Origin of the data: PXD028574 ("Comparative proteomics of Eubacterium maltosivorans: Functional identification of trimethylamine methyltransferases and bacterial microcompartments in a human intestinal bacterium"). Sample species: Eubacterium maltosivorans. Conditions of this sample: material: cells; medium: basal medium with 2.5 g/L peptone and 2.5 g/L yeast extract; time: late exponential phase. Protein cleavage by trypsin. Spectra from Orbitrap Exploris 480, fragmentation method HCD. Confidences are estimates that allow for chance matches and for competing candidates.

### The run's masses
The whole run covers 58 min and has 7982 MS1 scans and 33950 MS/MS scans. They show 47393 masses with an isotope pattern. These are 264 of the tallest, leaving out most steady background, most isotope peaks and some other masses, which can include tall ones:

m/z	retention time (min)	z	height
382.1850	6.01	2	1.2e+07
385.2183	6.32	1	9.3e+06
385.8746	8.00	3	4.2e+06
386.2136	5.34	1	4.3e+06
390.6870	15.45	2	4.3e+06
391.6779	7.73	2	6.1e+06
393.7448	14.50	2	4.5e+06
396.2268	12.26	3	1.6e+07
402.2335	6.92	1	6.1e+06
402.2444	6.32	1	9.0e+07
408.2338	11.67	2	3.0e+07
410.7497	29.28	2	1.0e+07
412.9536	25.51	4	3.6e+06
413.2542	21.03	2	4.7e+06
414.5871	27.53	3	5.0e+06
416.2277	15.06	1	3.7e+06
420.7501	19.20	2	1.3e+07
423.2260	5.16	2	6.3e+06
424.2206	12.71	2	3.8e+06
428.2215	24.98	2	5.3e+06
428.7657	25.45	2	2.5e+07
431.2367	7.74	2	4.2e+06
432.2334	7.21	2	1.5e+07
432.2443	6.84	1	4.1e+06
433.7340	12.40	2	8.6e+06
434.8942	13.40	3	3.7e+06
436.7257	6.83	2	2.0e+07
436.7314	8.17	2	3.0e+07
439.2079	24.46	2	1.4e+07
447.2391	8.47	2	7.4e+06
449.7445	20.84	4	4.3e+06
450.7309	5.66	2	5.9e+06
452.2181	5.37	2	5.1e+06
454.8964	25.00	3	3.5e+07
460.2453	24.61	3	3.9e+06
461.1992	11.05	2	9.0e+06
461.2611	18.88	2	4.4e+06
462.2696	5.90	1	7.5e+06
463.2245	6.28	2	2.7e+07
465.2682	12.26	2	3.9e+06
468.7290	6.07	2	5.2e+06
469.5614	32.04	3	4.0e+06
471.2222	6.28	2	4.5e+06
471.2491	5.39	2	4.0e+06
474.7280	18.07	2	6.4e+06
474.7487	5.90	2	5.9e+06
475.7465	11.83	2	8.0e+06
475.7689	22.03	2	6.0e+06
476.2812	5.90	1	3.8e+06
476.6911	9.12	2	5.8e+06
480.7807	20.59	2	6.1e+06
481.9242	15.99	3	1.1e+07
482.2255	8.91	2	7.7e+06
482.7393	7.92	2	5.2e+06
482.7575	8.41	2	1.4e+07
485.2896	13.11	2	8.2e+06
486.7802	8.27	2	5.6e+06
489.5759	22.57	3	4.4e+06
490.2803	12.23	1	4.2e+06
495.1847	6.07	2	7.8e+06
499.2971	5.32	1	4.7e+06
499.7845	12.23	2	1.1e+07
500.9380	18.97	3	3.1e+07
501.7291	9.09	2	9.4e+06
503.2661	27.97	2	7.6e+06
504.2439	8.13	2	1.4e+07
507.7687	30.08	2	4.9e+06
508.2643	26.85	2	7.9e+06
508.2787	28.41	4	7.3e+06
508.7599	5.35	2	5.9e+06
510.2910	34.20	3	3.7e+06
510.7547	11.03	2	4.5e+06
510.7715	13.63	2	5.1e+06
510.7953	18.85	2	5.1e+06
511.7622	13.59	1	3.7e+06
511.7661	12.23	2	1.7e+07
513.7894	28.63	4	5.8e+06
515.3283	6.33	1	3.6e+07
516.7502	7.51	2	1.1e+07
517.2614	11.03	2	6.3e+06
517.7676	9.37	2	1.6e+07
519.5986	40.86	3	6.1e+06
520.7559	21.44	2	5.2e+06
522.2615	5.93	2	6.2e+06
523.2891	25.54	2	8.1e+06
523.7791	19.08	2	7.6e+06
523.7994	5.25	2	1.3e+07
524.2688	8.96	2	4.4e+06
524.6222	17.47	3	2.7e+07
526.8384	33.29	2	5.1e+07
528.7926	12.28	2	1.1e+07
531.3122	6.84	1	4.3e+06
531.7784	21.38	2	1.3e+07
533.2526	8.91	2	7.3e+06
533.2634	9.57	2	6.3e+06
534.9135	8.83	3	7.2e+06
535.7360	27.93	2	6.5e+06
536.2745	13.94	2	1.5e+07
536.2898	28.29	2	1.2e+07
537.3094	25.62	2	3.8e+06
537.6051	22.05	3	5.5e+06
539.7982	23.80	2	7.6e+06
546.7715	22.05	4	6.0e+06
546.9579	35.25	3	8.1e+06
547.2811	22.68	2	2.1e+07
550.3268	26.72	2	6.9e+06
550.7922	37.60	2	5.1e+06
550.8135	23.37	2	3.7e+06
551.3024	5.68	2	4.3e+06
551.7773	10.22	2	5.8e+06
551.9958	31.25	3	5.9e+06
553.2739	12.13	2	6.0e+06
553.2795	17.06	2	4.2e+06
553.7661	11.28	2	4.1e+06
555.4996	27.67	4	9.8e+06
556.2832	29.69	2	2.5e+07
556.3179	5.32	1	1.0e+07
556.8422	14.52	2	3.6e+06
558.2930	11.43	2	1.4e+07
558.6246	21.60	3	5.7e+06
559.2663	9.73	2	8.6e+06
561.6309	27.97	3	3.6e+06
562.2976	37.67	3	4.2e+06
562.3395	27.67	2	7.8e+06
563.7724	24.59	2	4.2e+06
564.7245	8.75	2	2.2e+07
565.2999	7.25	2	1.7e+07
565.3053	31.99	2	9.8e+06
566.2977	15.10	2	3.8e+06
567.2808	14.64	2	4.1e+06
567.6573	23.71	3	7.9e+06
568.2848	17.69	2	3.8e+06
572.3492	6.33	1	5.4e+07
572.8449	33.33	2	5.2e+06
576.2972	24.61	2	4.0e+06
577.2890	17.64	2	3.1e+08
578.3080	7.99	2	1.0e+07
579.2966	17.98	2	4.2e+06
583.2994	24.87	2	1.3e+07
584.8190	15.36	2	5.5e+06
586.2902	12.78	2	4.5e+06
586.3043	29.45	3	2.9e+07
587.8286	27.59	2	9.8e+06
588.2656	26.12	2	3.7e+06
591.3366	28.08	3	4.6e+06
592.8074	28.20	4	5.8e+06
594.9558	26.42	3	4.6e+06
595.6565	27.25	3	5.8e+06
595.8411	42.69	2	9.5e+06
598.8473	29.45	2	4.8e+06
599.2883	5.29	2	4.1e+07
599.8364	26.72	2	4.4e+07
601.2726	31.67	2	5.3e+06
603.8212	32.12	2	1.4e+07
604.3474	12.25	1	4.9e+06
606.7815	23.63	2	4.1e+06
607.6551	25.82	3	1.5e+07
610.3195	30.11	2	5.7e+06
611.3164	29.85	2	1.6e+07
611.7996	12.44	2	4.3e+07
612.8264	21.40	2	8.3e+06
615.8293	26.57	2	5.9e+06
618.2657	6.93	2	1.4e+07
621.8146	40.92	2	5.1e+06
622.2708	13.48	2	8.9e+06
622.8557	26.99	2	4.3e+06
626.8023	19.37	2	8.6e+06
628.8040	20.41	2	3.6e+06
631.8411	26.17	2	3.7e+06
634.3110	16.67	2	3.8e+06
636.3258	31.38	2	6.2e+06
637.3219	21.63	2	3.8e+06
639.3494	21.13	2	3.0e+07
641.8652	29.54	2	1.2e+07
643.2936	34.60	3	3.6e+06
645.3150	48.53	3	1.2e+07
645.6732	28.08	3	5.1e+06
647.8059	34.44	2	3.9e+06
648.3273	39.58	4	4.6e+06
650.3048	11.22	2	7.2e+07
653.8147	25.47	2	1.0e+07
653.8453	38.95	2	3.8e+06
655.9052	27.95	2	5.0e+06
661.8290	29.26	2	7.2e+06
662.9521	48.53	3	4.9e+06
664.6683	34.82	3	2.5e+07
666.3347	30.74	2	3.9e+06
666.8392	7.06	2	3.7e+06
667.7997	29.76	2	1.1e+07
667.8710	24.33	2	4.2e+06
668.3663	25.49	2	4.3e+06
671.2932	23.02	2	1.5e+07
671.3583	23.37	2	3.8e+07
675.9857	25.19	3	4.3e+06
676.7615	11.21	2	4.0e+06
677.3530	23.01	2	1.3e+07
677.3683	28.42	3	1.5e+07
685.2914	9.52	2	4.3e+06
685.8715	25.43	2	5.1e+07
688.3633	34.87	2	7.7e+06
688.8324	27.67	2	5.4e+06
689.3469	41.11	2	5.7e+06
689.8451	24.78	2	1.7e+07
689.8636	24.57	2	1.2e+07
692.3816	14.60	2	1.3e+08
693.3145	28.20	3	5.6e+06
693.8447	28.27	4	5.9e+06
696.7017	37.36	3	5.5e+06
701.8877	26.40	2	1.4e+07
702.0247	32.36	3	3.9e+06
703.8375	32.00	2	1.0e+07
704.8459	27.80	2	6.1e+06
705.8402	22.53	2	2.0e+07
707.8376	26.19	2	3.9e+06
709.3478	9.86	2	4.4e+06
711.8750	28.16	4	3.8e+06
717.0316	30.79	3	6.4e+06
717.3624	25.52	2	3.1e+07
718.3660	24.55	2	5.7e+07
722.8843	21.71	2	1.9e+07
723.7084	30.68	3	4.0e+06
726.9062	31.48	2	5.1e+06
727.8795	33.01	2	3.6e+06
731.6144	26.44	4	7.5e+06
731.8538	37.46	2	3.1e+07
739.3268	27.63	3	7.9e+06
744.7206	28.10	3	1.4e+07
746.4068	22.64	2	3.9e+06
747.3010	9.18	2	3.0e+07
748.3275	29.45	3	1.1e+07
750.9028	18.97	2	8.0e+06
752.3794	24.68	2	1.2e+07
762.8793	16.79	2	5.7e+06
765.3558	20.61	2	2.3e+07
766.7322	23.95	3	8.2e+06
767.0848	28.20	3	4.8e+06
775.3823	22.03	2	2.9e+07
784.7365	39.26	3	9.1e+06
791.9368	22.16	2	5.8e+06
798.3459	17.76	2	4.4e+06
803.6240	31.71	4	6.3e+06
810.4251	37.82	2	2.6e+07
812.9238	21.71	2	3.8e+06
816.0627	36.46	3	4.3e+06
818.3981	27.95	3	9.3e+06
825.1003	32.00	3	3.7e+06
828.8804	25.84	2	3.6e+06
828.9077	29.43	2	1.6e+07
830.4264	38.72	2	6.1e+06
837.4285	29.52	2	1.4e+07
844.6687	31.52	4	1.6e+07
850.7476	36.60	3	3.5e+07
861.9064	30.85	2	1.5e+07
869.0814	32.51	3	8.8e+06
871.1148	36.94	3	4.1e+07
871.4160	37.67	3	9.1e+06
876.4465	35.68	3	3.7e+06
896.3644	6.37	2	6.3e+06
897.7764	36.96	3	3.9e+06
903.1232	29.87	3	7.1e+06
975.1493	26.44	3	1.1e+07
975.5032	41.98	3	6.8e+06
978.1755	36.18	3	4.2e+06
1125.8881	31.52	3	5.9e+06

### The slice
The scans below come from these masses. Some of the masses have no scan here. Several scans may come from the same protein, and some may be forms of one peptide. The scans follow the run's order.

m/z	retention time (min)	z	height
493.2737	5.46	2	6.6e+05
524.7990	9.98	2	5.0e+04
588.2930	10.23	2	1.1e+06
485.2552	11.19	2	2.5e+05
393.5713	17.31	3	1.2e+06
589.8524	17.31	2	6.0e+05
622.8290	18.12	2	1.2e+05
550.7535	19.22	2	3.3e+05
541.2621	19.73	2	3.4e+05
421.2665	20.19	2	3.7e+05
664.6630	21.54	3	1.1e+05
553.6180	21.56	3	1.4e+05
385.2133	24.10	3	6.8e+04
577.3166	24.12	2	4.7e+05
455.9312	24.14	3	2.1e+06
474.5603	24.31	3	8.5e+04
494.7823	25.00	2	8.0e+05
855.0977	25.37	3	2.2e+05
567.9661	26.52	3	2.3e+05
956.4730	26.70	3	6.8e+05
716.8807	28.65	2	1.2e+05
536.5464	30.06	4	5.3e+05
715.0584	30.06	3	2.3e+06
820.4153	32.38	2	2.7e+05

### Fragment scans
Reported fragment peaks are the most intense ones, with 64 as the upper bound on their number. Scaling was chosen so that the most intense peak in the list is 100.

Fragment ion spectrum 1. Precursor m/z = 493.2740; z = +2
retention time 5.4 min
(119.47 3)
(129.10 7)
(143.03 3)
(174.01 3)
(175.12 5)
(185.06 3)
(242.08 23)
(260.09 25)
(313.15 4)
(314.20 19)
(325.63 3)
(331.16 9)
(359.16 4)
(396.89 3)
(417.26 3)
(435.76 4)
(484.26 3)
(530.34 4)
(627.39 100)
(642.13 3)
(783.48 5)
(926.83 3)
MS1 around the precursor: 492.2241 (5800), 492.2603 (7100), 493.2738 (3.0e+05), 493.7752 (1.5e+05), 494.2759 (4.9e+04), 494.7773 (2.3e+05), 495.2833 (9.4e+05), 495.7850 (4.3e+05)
Annotated peaks:
* 175.12 = y1
* 185.06 = b2-H2O
* 242.08 = b3-H2O
* 260.09 = b3
* 314.20 = y5^2
* 331.16 = a4
* 359.16 = b4
* 417.26 = y3
* 435.76 = y8^2
* 530.34 = y4
* 627.39 = y5
* 783.48 = y7
Proposed peptide: DSGVPINKR
Conf.: 0.99
Protein: Xaa-His dipeptidase (CPZ25_002065, A0A4P9C6D1)

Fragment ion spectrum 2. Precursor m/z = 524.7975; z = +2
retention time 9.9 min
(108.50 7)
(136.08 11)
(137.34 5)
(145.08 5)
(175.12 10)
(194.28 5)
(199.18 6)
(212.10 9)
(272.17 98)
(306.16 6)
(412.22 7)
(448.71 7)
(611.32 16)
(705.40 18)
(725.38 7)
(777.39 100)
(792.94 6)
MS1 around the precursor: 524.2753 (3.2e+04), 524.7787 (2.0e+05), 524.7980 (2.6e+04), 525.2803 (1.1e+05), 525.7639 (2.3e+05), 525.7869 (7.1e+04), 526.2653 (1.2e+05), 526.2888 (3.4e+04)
Annotated peaks:
* 175.12 = y1
* 199.18 = a2
* 212.10 = int(PN)
* 272.17 = y2
* 306.16 = y5^2
* 611.32 = y5
Proposed peptide: ILPNPNQPR
Conf.: 0.99
Protein: ParB/RepB/Spo0J family partition protein (CPZ25_013210, A0A4P9C9Y7)

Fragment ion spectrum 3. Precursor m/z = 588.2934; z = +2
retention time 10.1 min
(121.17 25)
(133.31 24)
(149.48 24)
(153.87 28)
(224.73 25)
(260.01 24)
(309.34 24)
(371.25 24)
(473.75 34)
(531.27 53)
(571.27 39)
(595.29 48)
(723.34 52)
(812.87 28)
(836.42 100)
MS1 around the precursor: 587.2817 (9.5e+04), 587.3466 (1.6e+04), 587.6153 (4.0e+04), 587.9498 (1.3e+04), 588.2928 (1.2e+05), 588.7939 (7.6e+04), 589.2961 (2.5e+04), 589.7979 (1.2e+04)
Annotated peaks:
* 473.75 = y7-H2O^2
* 531.27 = y8^2
* 595.29 = y4
* 723.34 = y5
* 836.42 = y6
Proposed peptide: NPQLQEQYR
Conf.: 0.99
Protein: 2,3-bisphosphoglycerate-dependent phosphoglycerate mutase (gpmA, A0A4P9CF67)

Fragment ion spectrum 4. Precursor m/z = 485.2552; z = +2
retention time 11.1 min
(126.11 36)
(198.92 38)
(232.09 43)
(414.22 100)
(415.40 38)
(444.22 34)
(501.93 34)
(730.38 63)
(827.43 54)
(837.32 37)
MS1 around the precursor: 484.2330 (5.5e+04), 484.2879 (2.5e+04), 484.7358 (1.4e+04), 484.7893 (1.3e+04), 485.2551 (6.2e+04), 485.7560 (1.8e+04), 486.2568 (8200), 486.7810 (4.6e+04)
Annotated peaks:
* 414.22 = y7^2
* 730.38 = y6
* 827.43 = y7
Proposed peptide: AAPSYVYAK
Conf.: 0.70
Protein: Alpha-1,4 glucan phosphorylase (CPZ25_008415, A0A4P9C7E7), if the peptide is right

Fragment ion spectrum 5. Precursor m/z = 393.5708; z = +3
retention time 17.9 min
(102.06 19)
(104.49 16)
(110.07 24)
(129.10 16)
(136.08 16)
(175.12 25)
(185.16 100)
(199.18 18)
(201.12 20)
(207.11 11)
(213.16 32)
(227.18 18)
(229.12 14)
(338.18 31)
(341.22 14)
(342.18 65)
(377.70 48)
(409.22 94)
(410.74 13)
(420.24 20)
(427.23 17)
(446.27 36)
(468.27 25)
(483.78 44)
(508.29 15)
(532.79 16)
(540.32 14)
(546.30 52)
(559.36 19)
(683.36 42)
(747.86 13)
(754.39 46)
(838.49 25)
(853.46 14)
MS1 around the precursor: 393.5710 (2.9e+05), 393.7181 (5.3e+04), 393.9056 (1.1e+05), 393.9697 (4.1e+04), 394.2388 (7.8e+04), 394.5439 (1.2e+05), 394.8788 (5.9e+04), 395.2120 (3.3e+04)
Annotated peaks:
* 110.07 = imm(H)
* 175.12 = y1
* 185.16 = a2
* 199.18 = int(LL-CO)
* 201.12 = int(SI)
* 213.16 = b2
* 227.18 = int(LL)
* 342.18 = y6^2
* 377.70 = y7^2
* 427.23 = y8^2
* 483.78 = y9^2
* 540.32 = y10^2
* 546.30 = y5
* 683.36 = y6
* 754.39 = y7
* 853.46 = y8
Proposed peptide: VLLVAHGNSIR
Conf.: 0.99
Protein: 2,3-bisphosphoglycerate-dependent phosphoglycerate mutase (gpmA, A0A4P9CF67)

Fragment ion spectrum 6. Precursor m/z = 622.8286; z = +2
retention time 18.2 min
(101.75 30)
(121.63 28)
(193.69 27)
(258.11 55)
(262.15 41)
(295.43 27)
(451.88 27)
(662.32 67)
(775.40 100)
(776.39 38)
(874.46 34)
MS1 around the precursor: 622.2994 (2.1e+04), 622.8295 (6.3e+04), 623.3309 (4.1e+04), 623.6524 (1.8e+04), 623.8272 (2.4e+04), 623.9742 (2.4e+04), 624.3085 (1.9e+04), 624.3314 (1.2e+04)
Annotated peaks:
* 258.11 = b3
* 262.15 = y2
* 662.32 = y6
* 775.40 = y7
* 874.46 = y8
Proposed peptide: GEALVISTPDSR
Conf.: 0.90
Protein: Acetate kinase (ackA, A0A4P9CFG8)

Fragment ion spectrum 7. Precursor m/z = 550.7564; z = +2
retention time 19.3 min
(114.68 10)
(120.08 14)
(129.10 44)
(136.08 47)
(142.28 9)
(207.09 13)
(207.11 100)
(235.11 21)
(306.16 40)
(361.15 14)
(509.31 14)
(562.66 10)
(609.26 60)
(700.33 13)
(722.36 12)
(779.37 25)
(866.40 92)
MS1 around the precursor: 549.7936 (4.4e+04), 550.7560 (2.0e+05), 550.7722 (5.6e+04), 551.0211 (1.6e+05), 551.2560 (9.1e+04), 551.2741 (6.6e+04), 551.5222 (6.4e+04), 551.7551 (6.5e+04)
Annotated peaks:
* 120.08 = imm(F)
* 207.11 = a2
* 235.11 = b2
* 306.16 = y2
* 361.15 = b4-H2O
* 609.26 = y5
* 779.37 = y7
* 866.40 = y8
Proposed peptide: SFSGISTDMR
Conf.: 0.99
Protein: Uroporphyrinogen decarboxylase (CPZ25_002775, A0A4P9C6Q8)

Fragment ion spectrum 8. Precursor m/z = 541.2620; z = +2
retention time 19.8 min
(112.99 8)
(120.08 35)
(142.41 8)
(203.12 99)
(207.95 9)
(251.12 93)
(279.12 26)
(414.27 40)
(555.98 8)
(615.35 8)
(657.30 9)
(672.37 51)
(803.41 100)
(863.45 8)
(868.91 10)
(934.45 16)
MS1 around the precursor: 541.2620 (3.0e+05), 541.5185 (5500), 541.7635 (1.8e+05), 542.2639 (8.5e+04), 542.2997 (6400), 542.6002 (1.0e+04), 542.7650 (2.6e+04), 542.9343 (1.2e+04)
Annotated peaks:
* 120.08 = imm(F)
* 251.12 = a2
* 279.12 = b2
* 414.27 = y4
* 615.35 = y6
* 672.37 = y7
* 803.41 = y8
* 934.45 = y9
Proposed peptide: FMMGSNPGLK
Conf.: 0.99
Protein: Alpha-1,4 glucan phosphorylase (CPZ25_008415, A0A4P9C7E7)

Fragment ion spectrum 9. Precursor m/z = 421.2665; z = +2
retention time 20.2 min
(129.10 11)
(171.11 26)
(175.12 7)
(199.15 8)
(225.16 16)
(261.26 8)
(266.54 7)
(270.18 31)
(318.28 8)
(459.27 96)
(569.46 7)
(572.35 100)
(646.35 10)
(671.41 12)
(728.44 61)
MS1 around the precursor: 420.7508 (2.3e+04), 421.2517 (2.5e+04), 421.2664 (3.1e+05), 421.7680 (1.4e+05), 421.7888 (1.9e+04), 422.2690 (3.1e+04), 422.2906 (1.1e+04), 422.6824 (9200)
Annotated peaks:
* 171.11 = b2
* 175.12 = y1
* 270.18 = b3
* 459.27 = y5
* 572.35 = y6
* 671.41 = y7
* 728.44 = y8
Proposed peptide: IGVLGAVGR
Conf.: 0.99
Protein: Ferredoxin (CPZ25_017175, A0A4V1GME3)

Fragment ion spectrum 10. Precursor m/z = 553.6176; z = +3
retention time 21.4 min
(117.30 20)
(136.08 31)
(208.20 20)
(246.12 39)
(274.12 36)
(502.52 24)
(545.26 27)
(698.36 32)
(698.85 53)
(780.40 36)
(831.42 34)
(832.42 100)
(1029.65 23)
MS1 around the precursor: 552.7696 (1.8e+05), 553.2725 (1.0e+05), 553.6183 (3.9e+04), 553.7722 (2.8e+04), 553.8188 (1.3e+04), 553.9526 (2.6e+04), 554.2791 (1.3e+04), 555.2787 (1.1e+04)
Annotated peaks:
* 545.26 = y10^2
* 780.40 = y14^2
* 832.42 = y7
Proposed peptide: VIVEEAADSQENKAR
Conf.: 0.60
Protein: Bacterial Ig-like domain-containing protein (CPZ25_008385, A0A4P9C7B8), if the peptide is right

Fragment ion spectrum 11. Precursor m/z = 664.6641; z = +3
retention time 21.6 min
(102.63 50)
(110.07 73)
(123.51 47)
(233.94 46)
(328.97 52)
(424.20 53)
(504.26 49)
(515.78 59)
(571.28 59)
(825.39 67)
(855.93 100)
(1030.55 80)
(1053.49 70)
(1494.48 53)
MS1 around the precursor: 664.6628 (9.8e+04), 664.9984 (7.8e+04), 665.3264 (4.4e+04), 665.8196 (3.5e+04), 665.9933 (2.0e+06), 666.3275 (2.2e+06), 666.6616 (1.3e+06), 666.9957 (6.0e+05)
Annotated peaks:
* 110.07 = imm(H)
* 515.78 = y9^2
* 855.93 = y15^2
* 1030.55 = y9
Proposed peptide: SGHHIDDLSPSIVRDESK
Conf.: 0.60
Protein: Ferredoxin (CPZ25_017175, A0A4V1GME3), if the peptide is right

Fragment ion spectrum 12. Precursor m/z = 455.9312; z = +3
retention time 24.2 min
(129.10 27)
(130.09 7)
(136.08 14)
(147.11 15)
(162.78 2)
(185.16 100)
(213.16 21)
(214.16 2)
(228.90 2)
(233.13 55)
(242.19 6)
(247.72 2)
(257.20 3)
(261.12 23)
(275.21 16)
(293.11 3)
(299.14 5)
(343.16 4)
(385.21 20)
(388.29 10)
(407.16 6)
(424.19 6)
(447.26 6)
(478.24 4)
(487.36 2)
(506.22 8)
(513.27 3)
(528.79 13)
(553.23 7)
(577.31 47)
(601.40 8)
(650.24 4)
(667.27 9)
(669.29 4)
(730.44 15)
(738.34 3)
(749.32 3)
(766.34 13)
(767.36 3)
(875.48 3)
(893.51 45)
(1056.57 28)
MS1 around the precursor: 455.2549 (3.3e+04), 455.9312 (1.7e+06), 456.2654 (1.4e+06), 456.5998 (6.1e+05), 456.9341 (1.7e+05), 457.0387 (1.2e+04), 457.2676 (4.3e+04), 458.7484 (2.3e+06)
Annotated peaks:
* 129.10 = y1-H2O
* 130.09 = y1-NH3
* 136.08 = imm(Y)
* 147.11 = y1
* 185.16 = a2
* 213.16 = b2
* 233.13 = int(PY-CO)
* 242.19 = int(IK)
* 257.20 = y2-H2O
* 261.12 = int(PY)
* 275.21 = y2
* 293.11 = int(YE)
* 343.16 = int(ENV)
* 385.21 = y9^3
* 388.29 = y3
* 407.16 = int(YEN)
* 424.19 = int(PYY)
* 447.26 = y7^2
* 487.36 = y4
* 506.22 = int(YENV)
* 528.79 = y8^2
* 553.23 = int(PYYE)
* 577.31 = y9^2
* 601.40 = y5
* 667.27 = int(PYYEN)
* 730.44 = y6
* 766.34 = int(PYYENV)
* 893.51 = y7
* 1056.57 = y8
Proposed peptide: VIPYYENVIKK
Conf.: 0.99
Protein: 2,3-bisphosphoglycerate-dependent phosphoglycerate mutase (gpmA, A0A4P9CF67)

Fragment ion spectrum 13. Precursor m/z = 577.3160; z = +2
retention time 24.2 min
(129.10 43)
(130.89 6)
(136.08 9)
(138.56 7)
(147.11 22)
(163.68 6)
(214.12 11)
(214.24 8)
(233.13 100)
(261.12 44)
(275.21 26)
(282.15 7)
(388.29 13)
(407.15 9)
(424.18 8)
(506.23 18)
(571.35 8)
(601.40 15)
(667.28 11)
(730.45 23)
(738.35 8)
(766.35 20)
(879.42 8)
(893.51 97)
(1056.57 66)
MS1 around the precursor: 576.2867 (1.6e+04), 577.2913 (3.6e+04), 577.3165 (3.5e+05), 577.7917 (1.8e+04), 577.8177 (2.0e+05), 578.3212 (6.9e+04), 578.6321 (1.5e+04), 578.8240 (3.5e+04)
Against scan 12, the neutral mass is about 212.15 Da lighter. The two peak together, so the shorter may have broken off the longer in the ion source. Recurring here: scan 12's y1, y2, y3, y5, y6, y7 and y8.
Annotated peaks:
* 129.10 = y1-H2O
* 136.08 = imm(Y)
* 147.11 = y1
* 214.12 = int(NV)
* 233.13 = a2
* 261.12 = b2
* 275.21 = y2
* 388.29 = y3
* 424.18 = b3
* 506.23 = int(YENV)
* 601.40 = y5
* 667.28 = b5
* 730.45 = y6
* 766.35 = b6
* 879.42 = b7
* 893.51 = y7
* 1056.57 = y8
Proposed peptide: PYYENVIKK
Conf.: 0.99
Protein: 2,3-bisphosphoglycerate-dependent phosphoglycerate mutase (gpmA, A0A4P9CF67)

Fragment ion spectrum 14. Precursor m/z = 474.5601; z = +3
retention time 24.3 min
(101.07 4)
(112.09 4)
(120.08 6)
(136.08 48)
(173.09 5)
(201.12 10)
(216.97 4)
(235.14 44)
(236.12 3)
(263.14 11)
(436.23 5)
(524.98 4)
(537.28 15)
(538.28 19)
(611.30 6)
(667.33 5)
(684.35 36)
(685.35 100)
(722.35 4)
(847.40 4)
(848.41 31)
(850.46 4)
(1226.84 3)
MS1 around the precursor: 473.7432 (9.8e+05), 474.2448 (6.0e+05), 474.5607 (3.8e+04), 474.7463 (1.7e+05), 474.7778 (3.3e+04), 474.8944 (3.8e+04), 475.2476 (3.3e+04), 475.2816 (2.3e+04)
Annotated peaks: none made
Proposed peptide: no peptide assigned

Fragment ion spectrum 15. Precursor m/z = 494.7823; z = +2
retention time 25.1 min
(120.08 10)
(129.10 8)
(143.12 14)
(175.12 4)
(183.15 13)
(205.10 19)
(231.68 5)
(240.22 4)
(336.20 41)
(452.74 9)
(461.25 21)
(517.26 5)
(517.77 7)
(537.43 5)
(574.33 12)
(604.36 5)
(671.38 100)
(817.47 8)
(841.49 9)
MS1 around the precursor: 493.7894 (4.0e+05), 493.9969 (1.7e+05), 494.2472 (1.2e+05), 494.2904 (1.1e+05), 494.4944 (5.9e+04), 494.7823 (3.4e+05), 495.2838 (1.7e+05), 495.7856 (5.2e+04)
Annotated peaks:
* 120.08 = imm(F)
* 175.12 = y1
* 205.10 = b2
* 336.20 = y6^2
* 461.25 = y4
* 574.33 = y5
* 671.38 = y6
* 841.49 = y8
Proposed peptide: FGLPLSQAR
Conf.: 0.99
Protein: Diaminopimelate decarboxylase (lysA, A0A2A5TG54)

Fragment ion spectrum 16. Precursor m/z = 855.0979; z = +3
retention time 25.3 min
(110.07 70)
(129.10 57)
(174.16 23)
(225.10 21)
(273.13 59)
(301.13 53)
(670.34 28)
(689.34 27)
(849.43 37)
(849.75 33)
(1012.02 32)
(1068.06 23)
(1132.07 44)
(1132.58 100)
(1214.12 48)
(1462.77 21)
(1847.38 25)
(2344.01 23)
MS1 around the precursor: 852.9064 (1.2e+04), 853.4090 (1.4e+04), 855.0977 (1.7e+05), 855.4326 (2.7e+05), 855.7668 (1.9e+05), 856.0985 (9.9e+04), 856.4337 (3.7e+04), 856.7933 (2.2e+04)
Annotated peaks:
* 110.07 = imm(H)
* 129.10 = y1-H2O
* 273.13 = a2
* 301.13 = b2
* 670.34 = b6
* 689.34 = y6
* 849.43 = parent-NH3^3
* 1068.06 = y19^2
* 1132.07 = y21^2
* 1132.58 = y21^2 13C
Proposed peptide: HYGALQGLNKAETAEKYGEEQVK
Conf.: 0.60
Protein: 2,3-bisphosphoglycerate-dependent phosphoglycerate mutase (gpmA, A0A4P9CF67), if the peptide is right

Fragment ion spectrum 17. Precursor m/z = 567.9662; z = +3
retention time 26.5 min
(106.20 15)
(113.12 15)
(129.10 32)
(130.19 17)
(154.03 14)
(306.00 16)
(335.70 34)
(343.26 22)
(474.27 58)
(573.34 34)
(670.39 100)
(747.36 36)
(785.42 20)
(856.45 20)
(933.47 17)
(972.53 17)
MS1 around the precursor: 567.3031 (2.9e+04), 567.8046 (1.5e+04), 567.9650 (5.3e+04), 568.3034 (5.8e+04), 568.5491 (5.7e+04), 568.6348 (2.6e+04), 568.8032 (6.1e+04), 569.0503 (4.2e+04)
Annotated peaks:
* 335.70 = y6^2
* 474.27 = y4
* 573.34 = y5
* 670.39 = y6
* 856.45 = y8
Proposed peptide: FKDIQDVADPVELGR
Conf.: 0.90
Protein: Imidazole glycerol phosphate synthase subunit HisF (hisF, A0A4P9C999)

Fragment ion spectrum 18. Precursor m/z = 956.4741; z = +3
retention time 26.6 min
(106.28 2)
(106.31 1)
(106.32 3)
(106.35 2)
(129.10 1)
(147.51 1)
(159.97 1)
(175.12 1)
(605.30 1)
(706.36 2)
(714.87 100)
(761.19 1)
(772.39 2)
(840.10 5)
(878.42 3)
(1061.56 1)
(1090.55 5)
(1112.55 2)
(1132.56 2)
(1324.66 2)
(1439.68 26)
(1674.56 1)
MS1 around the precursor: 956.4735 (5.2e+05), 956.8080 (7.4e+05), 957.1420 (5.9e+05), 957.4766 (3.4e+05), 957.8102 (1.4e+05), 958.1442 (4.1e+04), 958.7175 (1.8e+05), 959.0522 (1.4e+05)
Annotated peaks:
* 175.12 = y1
* 605.30 = b5
* 706.36 = y11-NH3^2
* 714.87 = y11^2
* 840.10 = y21^3
* 878.42 = y14^2
* 1324.66 = b12
* 1439.68 = b13
Proposed peptide: SFDVRPPALEPDDPRNPQLQEQYR
Conf.: 0.60
Protein: 2,3-bisphosphoglycerate-dependent phosphoglycerate mutase (gpmA, A0A4P9CF67), if the peptide is right

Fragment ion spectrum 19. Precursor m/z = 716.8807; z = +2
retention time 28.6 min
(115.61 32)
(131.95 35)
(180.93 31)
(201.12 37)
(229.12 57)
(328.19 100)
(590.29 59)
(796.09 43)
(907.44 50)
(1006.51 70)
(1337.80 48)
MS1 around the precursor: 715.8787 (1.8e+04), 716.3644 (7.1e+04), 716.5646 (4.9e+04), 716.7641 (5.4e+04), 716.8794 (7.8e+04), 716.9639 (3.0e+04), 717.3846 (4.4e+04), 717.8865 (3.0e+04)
Annotated peaks:
* 201.12 = a2
* 229.12 = b2
* 328.19 = b3
* 590.29 = y5
* 907.44 = y8
* 1006.51 = y9
Proposed peptide: DLVVVSVMPC(+71.04)TAK
Conf.: 0.35
Protein: Ferredoxin (CPZ25_017175, A0A4V1GME3), if the peptide is right

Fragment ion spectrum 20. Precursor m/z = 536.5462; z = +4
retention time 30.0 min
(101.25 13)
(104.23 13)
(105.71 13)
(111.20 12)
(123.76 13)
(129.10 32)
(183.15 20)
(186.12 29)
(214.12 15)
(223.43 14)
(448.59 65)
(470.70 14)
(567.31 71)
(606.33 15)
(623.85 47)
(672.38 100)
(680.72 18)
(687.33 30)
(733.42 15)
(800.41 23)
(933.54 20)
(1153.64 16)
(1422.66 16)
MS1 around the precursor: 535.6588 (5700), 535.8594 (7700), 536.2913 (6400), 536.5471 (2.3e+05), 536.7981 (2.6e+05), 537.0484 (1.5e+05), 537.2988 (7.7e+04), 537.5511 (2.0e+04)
Annotated peaks:
* 186.12 = a2
* 214.12 = b2
* 448.59 = y12^3
* 567.31 = y10^2
* 623.85 = y11^2
* 672.38 = y12^2
* 687.33 = b6
* 733.42 = y6
* 800.41 = b7
* 933.54 = y8
Proposed peptide: NVEKSELPLAESLKDTITR
Conf.: 0.90
Protein: 2,3-bisphosphoglycerate-dependent phosphoglycerate mutase (gpmA, A0A4P9CF67)

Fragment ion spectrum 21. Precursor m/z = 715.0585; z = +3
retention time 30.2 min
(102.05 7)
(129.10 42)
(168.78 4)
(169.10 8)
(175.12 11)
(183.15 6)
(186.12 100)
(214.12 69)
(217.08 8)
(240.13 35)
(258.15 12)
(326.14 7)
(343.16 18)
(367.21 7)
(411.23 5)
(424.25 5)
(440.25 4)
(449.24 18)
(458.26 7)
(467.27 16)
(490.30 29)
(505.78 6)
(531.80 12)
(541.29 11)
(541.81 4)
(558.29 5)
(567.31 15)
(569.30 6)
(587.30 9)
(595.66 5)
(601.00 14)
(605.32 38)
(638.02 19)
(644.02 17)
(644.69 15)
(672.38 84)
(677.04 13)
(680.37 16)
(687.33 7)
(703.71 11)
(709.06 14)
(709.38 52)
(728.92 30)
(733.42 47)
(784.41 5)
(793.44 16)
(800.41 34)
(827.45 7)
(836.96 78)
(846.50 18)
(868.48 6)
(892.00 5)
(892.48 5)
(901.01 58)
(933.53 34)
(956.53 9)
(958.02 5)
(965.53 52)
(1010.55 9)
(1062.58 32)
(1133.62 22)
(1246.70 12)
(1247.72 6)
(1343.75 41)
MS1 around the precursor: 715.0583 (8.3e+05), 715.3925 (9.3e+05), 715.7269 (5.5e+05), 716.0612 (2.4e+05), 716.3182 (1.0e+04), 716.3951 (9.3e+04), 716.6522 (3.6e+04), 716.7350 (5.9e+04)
The same neutral mass as scan 20, at another charge and at about the same time. The peaks in common include that scan's b2, b6, b7, y6, y8, y10^2 and y12^2.
Annotated peaks:
* 102.05 = imm(E)
* 175.12 = y1
* 186.12 = a2
* 214.12 = b2
* 217.08 = int(SE)
* 240.13 = int(EK-H2O)
* 258.15 = int(EK)
* 326.14 = b3-NH3
* 343.16 = b3
* 367.21 = y6^2
* 449.24 = b8^2
* 458.26 = y8-H2O^2
* 467.27 = y8^2
* 490.30 = y4
* 505.78 = b9^2
* 531.80 = y9^2
* 541.29 = b10^2
* 558.29 = b5
* 567.31 = y10^2
* 601.00 = y16^3
* 605.32 = y5
* 644.02 = y17^3
* 672.38 = y12^2
* 677.04 = y18^3
* 687.33 = b6
* 709.06 = parent-H2O^3
* 709.38 = parent-NH3^3
* 728.92 = y13^2
* 733.42 = y6
* 793.44 = y14^2
* 800.41 = b7
* 836.96 = y15^2
* 846.50 = y7
* 892.00 = y16-H2O^2
* 901.01 = y16^2
* 933.53 = y8
* 956.53 = y17-H2O^2
* 965.53 = y17^2
* 1010.55 = b9
* 1062.58 = y9
* 1133.62 = y10
* 1246.70 = y11
* 1343.75 = y12
Proposed peptide: NVEKSELPLAESLKDTITR
Conf.: 0.99
Protein: 2,3-bisphosphoglycerate-dependent phosphoglycerate mutase (gpmA, A0A4P9CF67)

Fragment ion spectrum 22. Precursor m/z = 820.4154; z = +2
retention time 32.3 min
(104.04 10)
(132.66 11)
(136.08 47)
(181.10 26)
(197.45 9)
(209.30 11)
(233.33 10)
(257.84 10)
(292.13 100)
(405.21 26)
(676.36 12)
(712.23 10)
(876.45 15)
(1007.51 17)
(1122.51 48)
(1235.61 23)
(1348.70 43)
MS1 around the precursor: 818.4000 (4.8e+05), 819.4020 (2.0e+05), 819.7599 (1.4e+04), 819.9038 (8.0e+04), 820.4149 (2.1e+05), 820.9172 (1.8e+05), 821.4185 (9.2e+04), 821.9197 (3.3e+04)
Annotated peaks:
* 136.08 = imm(Y)
* 292.13 = b2
* 405.21 = b3
* 876.45 = y8
* 1007.51 = y9
* 1122.51 = y10
* 1235.61 = y11
* 1348.70 = y12
Proposed peptide: YQLLDMDTETVLAK
Conf.: 0.90
Protein: Acetate kinase (ackA, A0A4P9CFG8)

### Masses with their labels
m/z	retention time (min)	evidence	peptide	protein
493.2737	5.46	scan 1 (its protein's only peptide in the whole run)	DSGVPINKR	Xaa-His dipeptidase (A0A4P9C6D1) (rests on one peptide)
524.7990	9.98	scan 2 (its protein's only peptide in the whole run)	ILPNPNQPR	ParB/RepB/Spo0J family partition protein (A0A4P9C9Y7) (rests on one peptide)
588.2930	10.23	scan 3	NPQLQEQYR	gpmA
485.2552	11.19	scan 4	AAPSYVYAK (uncertain)	Alpha-1,4 glucan phosphorylase (A0A4P9C7E7), if the peptide is right
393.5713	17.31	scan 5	VLLVAHGNSIR	gpmA
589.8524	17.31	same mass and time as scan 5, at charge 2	VLLVAHGNSIR	gpmA
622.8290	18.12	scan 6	GEALVISTPDSR	ackA
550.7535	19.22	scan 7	SFSGISTDMR	Uroporphyrinogen decarboxylase (A0A4P9C6Q8)
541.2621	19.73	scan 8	FMMGSNPGLK	Alpha-1,4 glucan phosphorylase (A0A4P9C7E7)
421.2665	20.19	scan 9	IGVLGAVGR	Ferredoxin (A0A4V1GME3)
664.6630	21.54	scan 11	SGHHIDDLSPSIVRDESK (uncertain)	Ferredoxin (A0A4V1GME3), if the peptide is right
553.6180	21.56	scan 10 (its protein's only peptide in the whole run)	VIVEEAADSQENKAR (uncertain)	Bacterial Ig-like domain-containing protein (A0A4P9C7B8), if the peptide is right (rests on one peptide)
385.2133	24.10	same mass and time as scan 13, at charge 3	PYYENVIKK	gpmA
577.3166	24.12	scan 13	PYYENVIKK	gpmA
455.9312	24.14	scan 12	VIPYYENVIKK	gpmA
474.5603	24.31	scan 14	no label	-
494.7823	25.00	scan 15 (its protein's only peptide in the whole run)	FGLPLSQAR	lysA (rests on one peptide)
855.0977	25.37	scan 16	HYGALQGLNKAETAEKYGEEQVK (uncertain)	gpmA, if the peptide is right
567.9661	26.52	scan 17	FKDIQDVADPVELGR	hisF
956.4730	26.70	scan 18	SFDVRPPALEPDDPRNPQLQEQYR (uncertain)	gpmA, if the peptide is right
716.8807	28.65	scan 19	DLVVVSVMPC(+71.04)TAK (only a guess)	Ferredoxin (A0A4V1GME3), if the peptide is right
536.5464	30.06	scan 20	NVEKSELPLAESLKDTITR	gpmA
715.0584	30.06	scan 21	NVEKSELPLAESLKDTITR	gpmA
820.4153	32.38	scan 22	YQLLDMDTETVLAK	ackA

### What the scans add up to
- Scans 3, 5, 12, 13, 20 and 21: 5 peptides of 2,3-bisphosphoglycerate-dependent phosphoglycerate mutase (gpmA, A0A4P9CF67). These scans cover residues 130-168 and 176-186 of its 247 residues. Scans 16 and 18 may belong here too.
- Scans 6 and 22: 2 peptides of Acetate kinase (ackA, A0A4P9CFG8). These scans cover residues 15-28 and 362-373 of its 396 residues.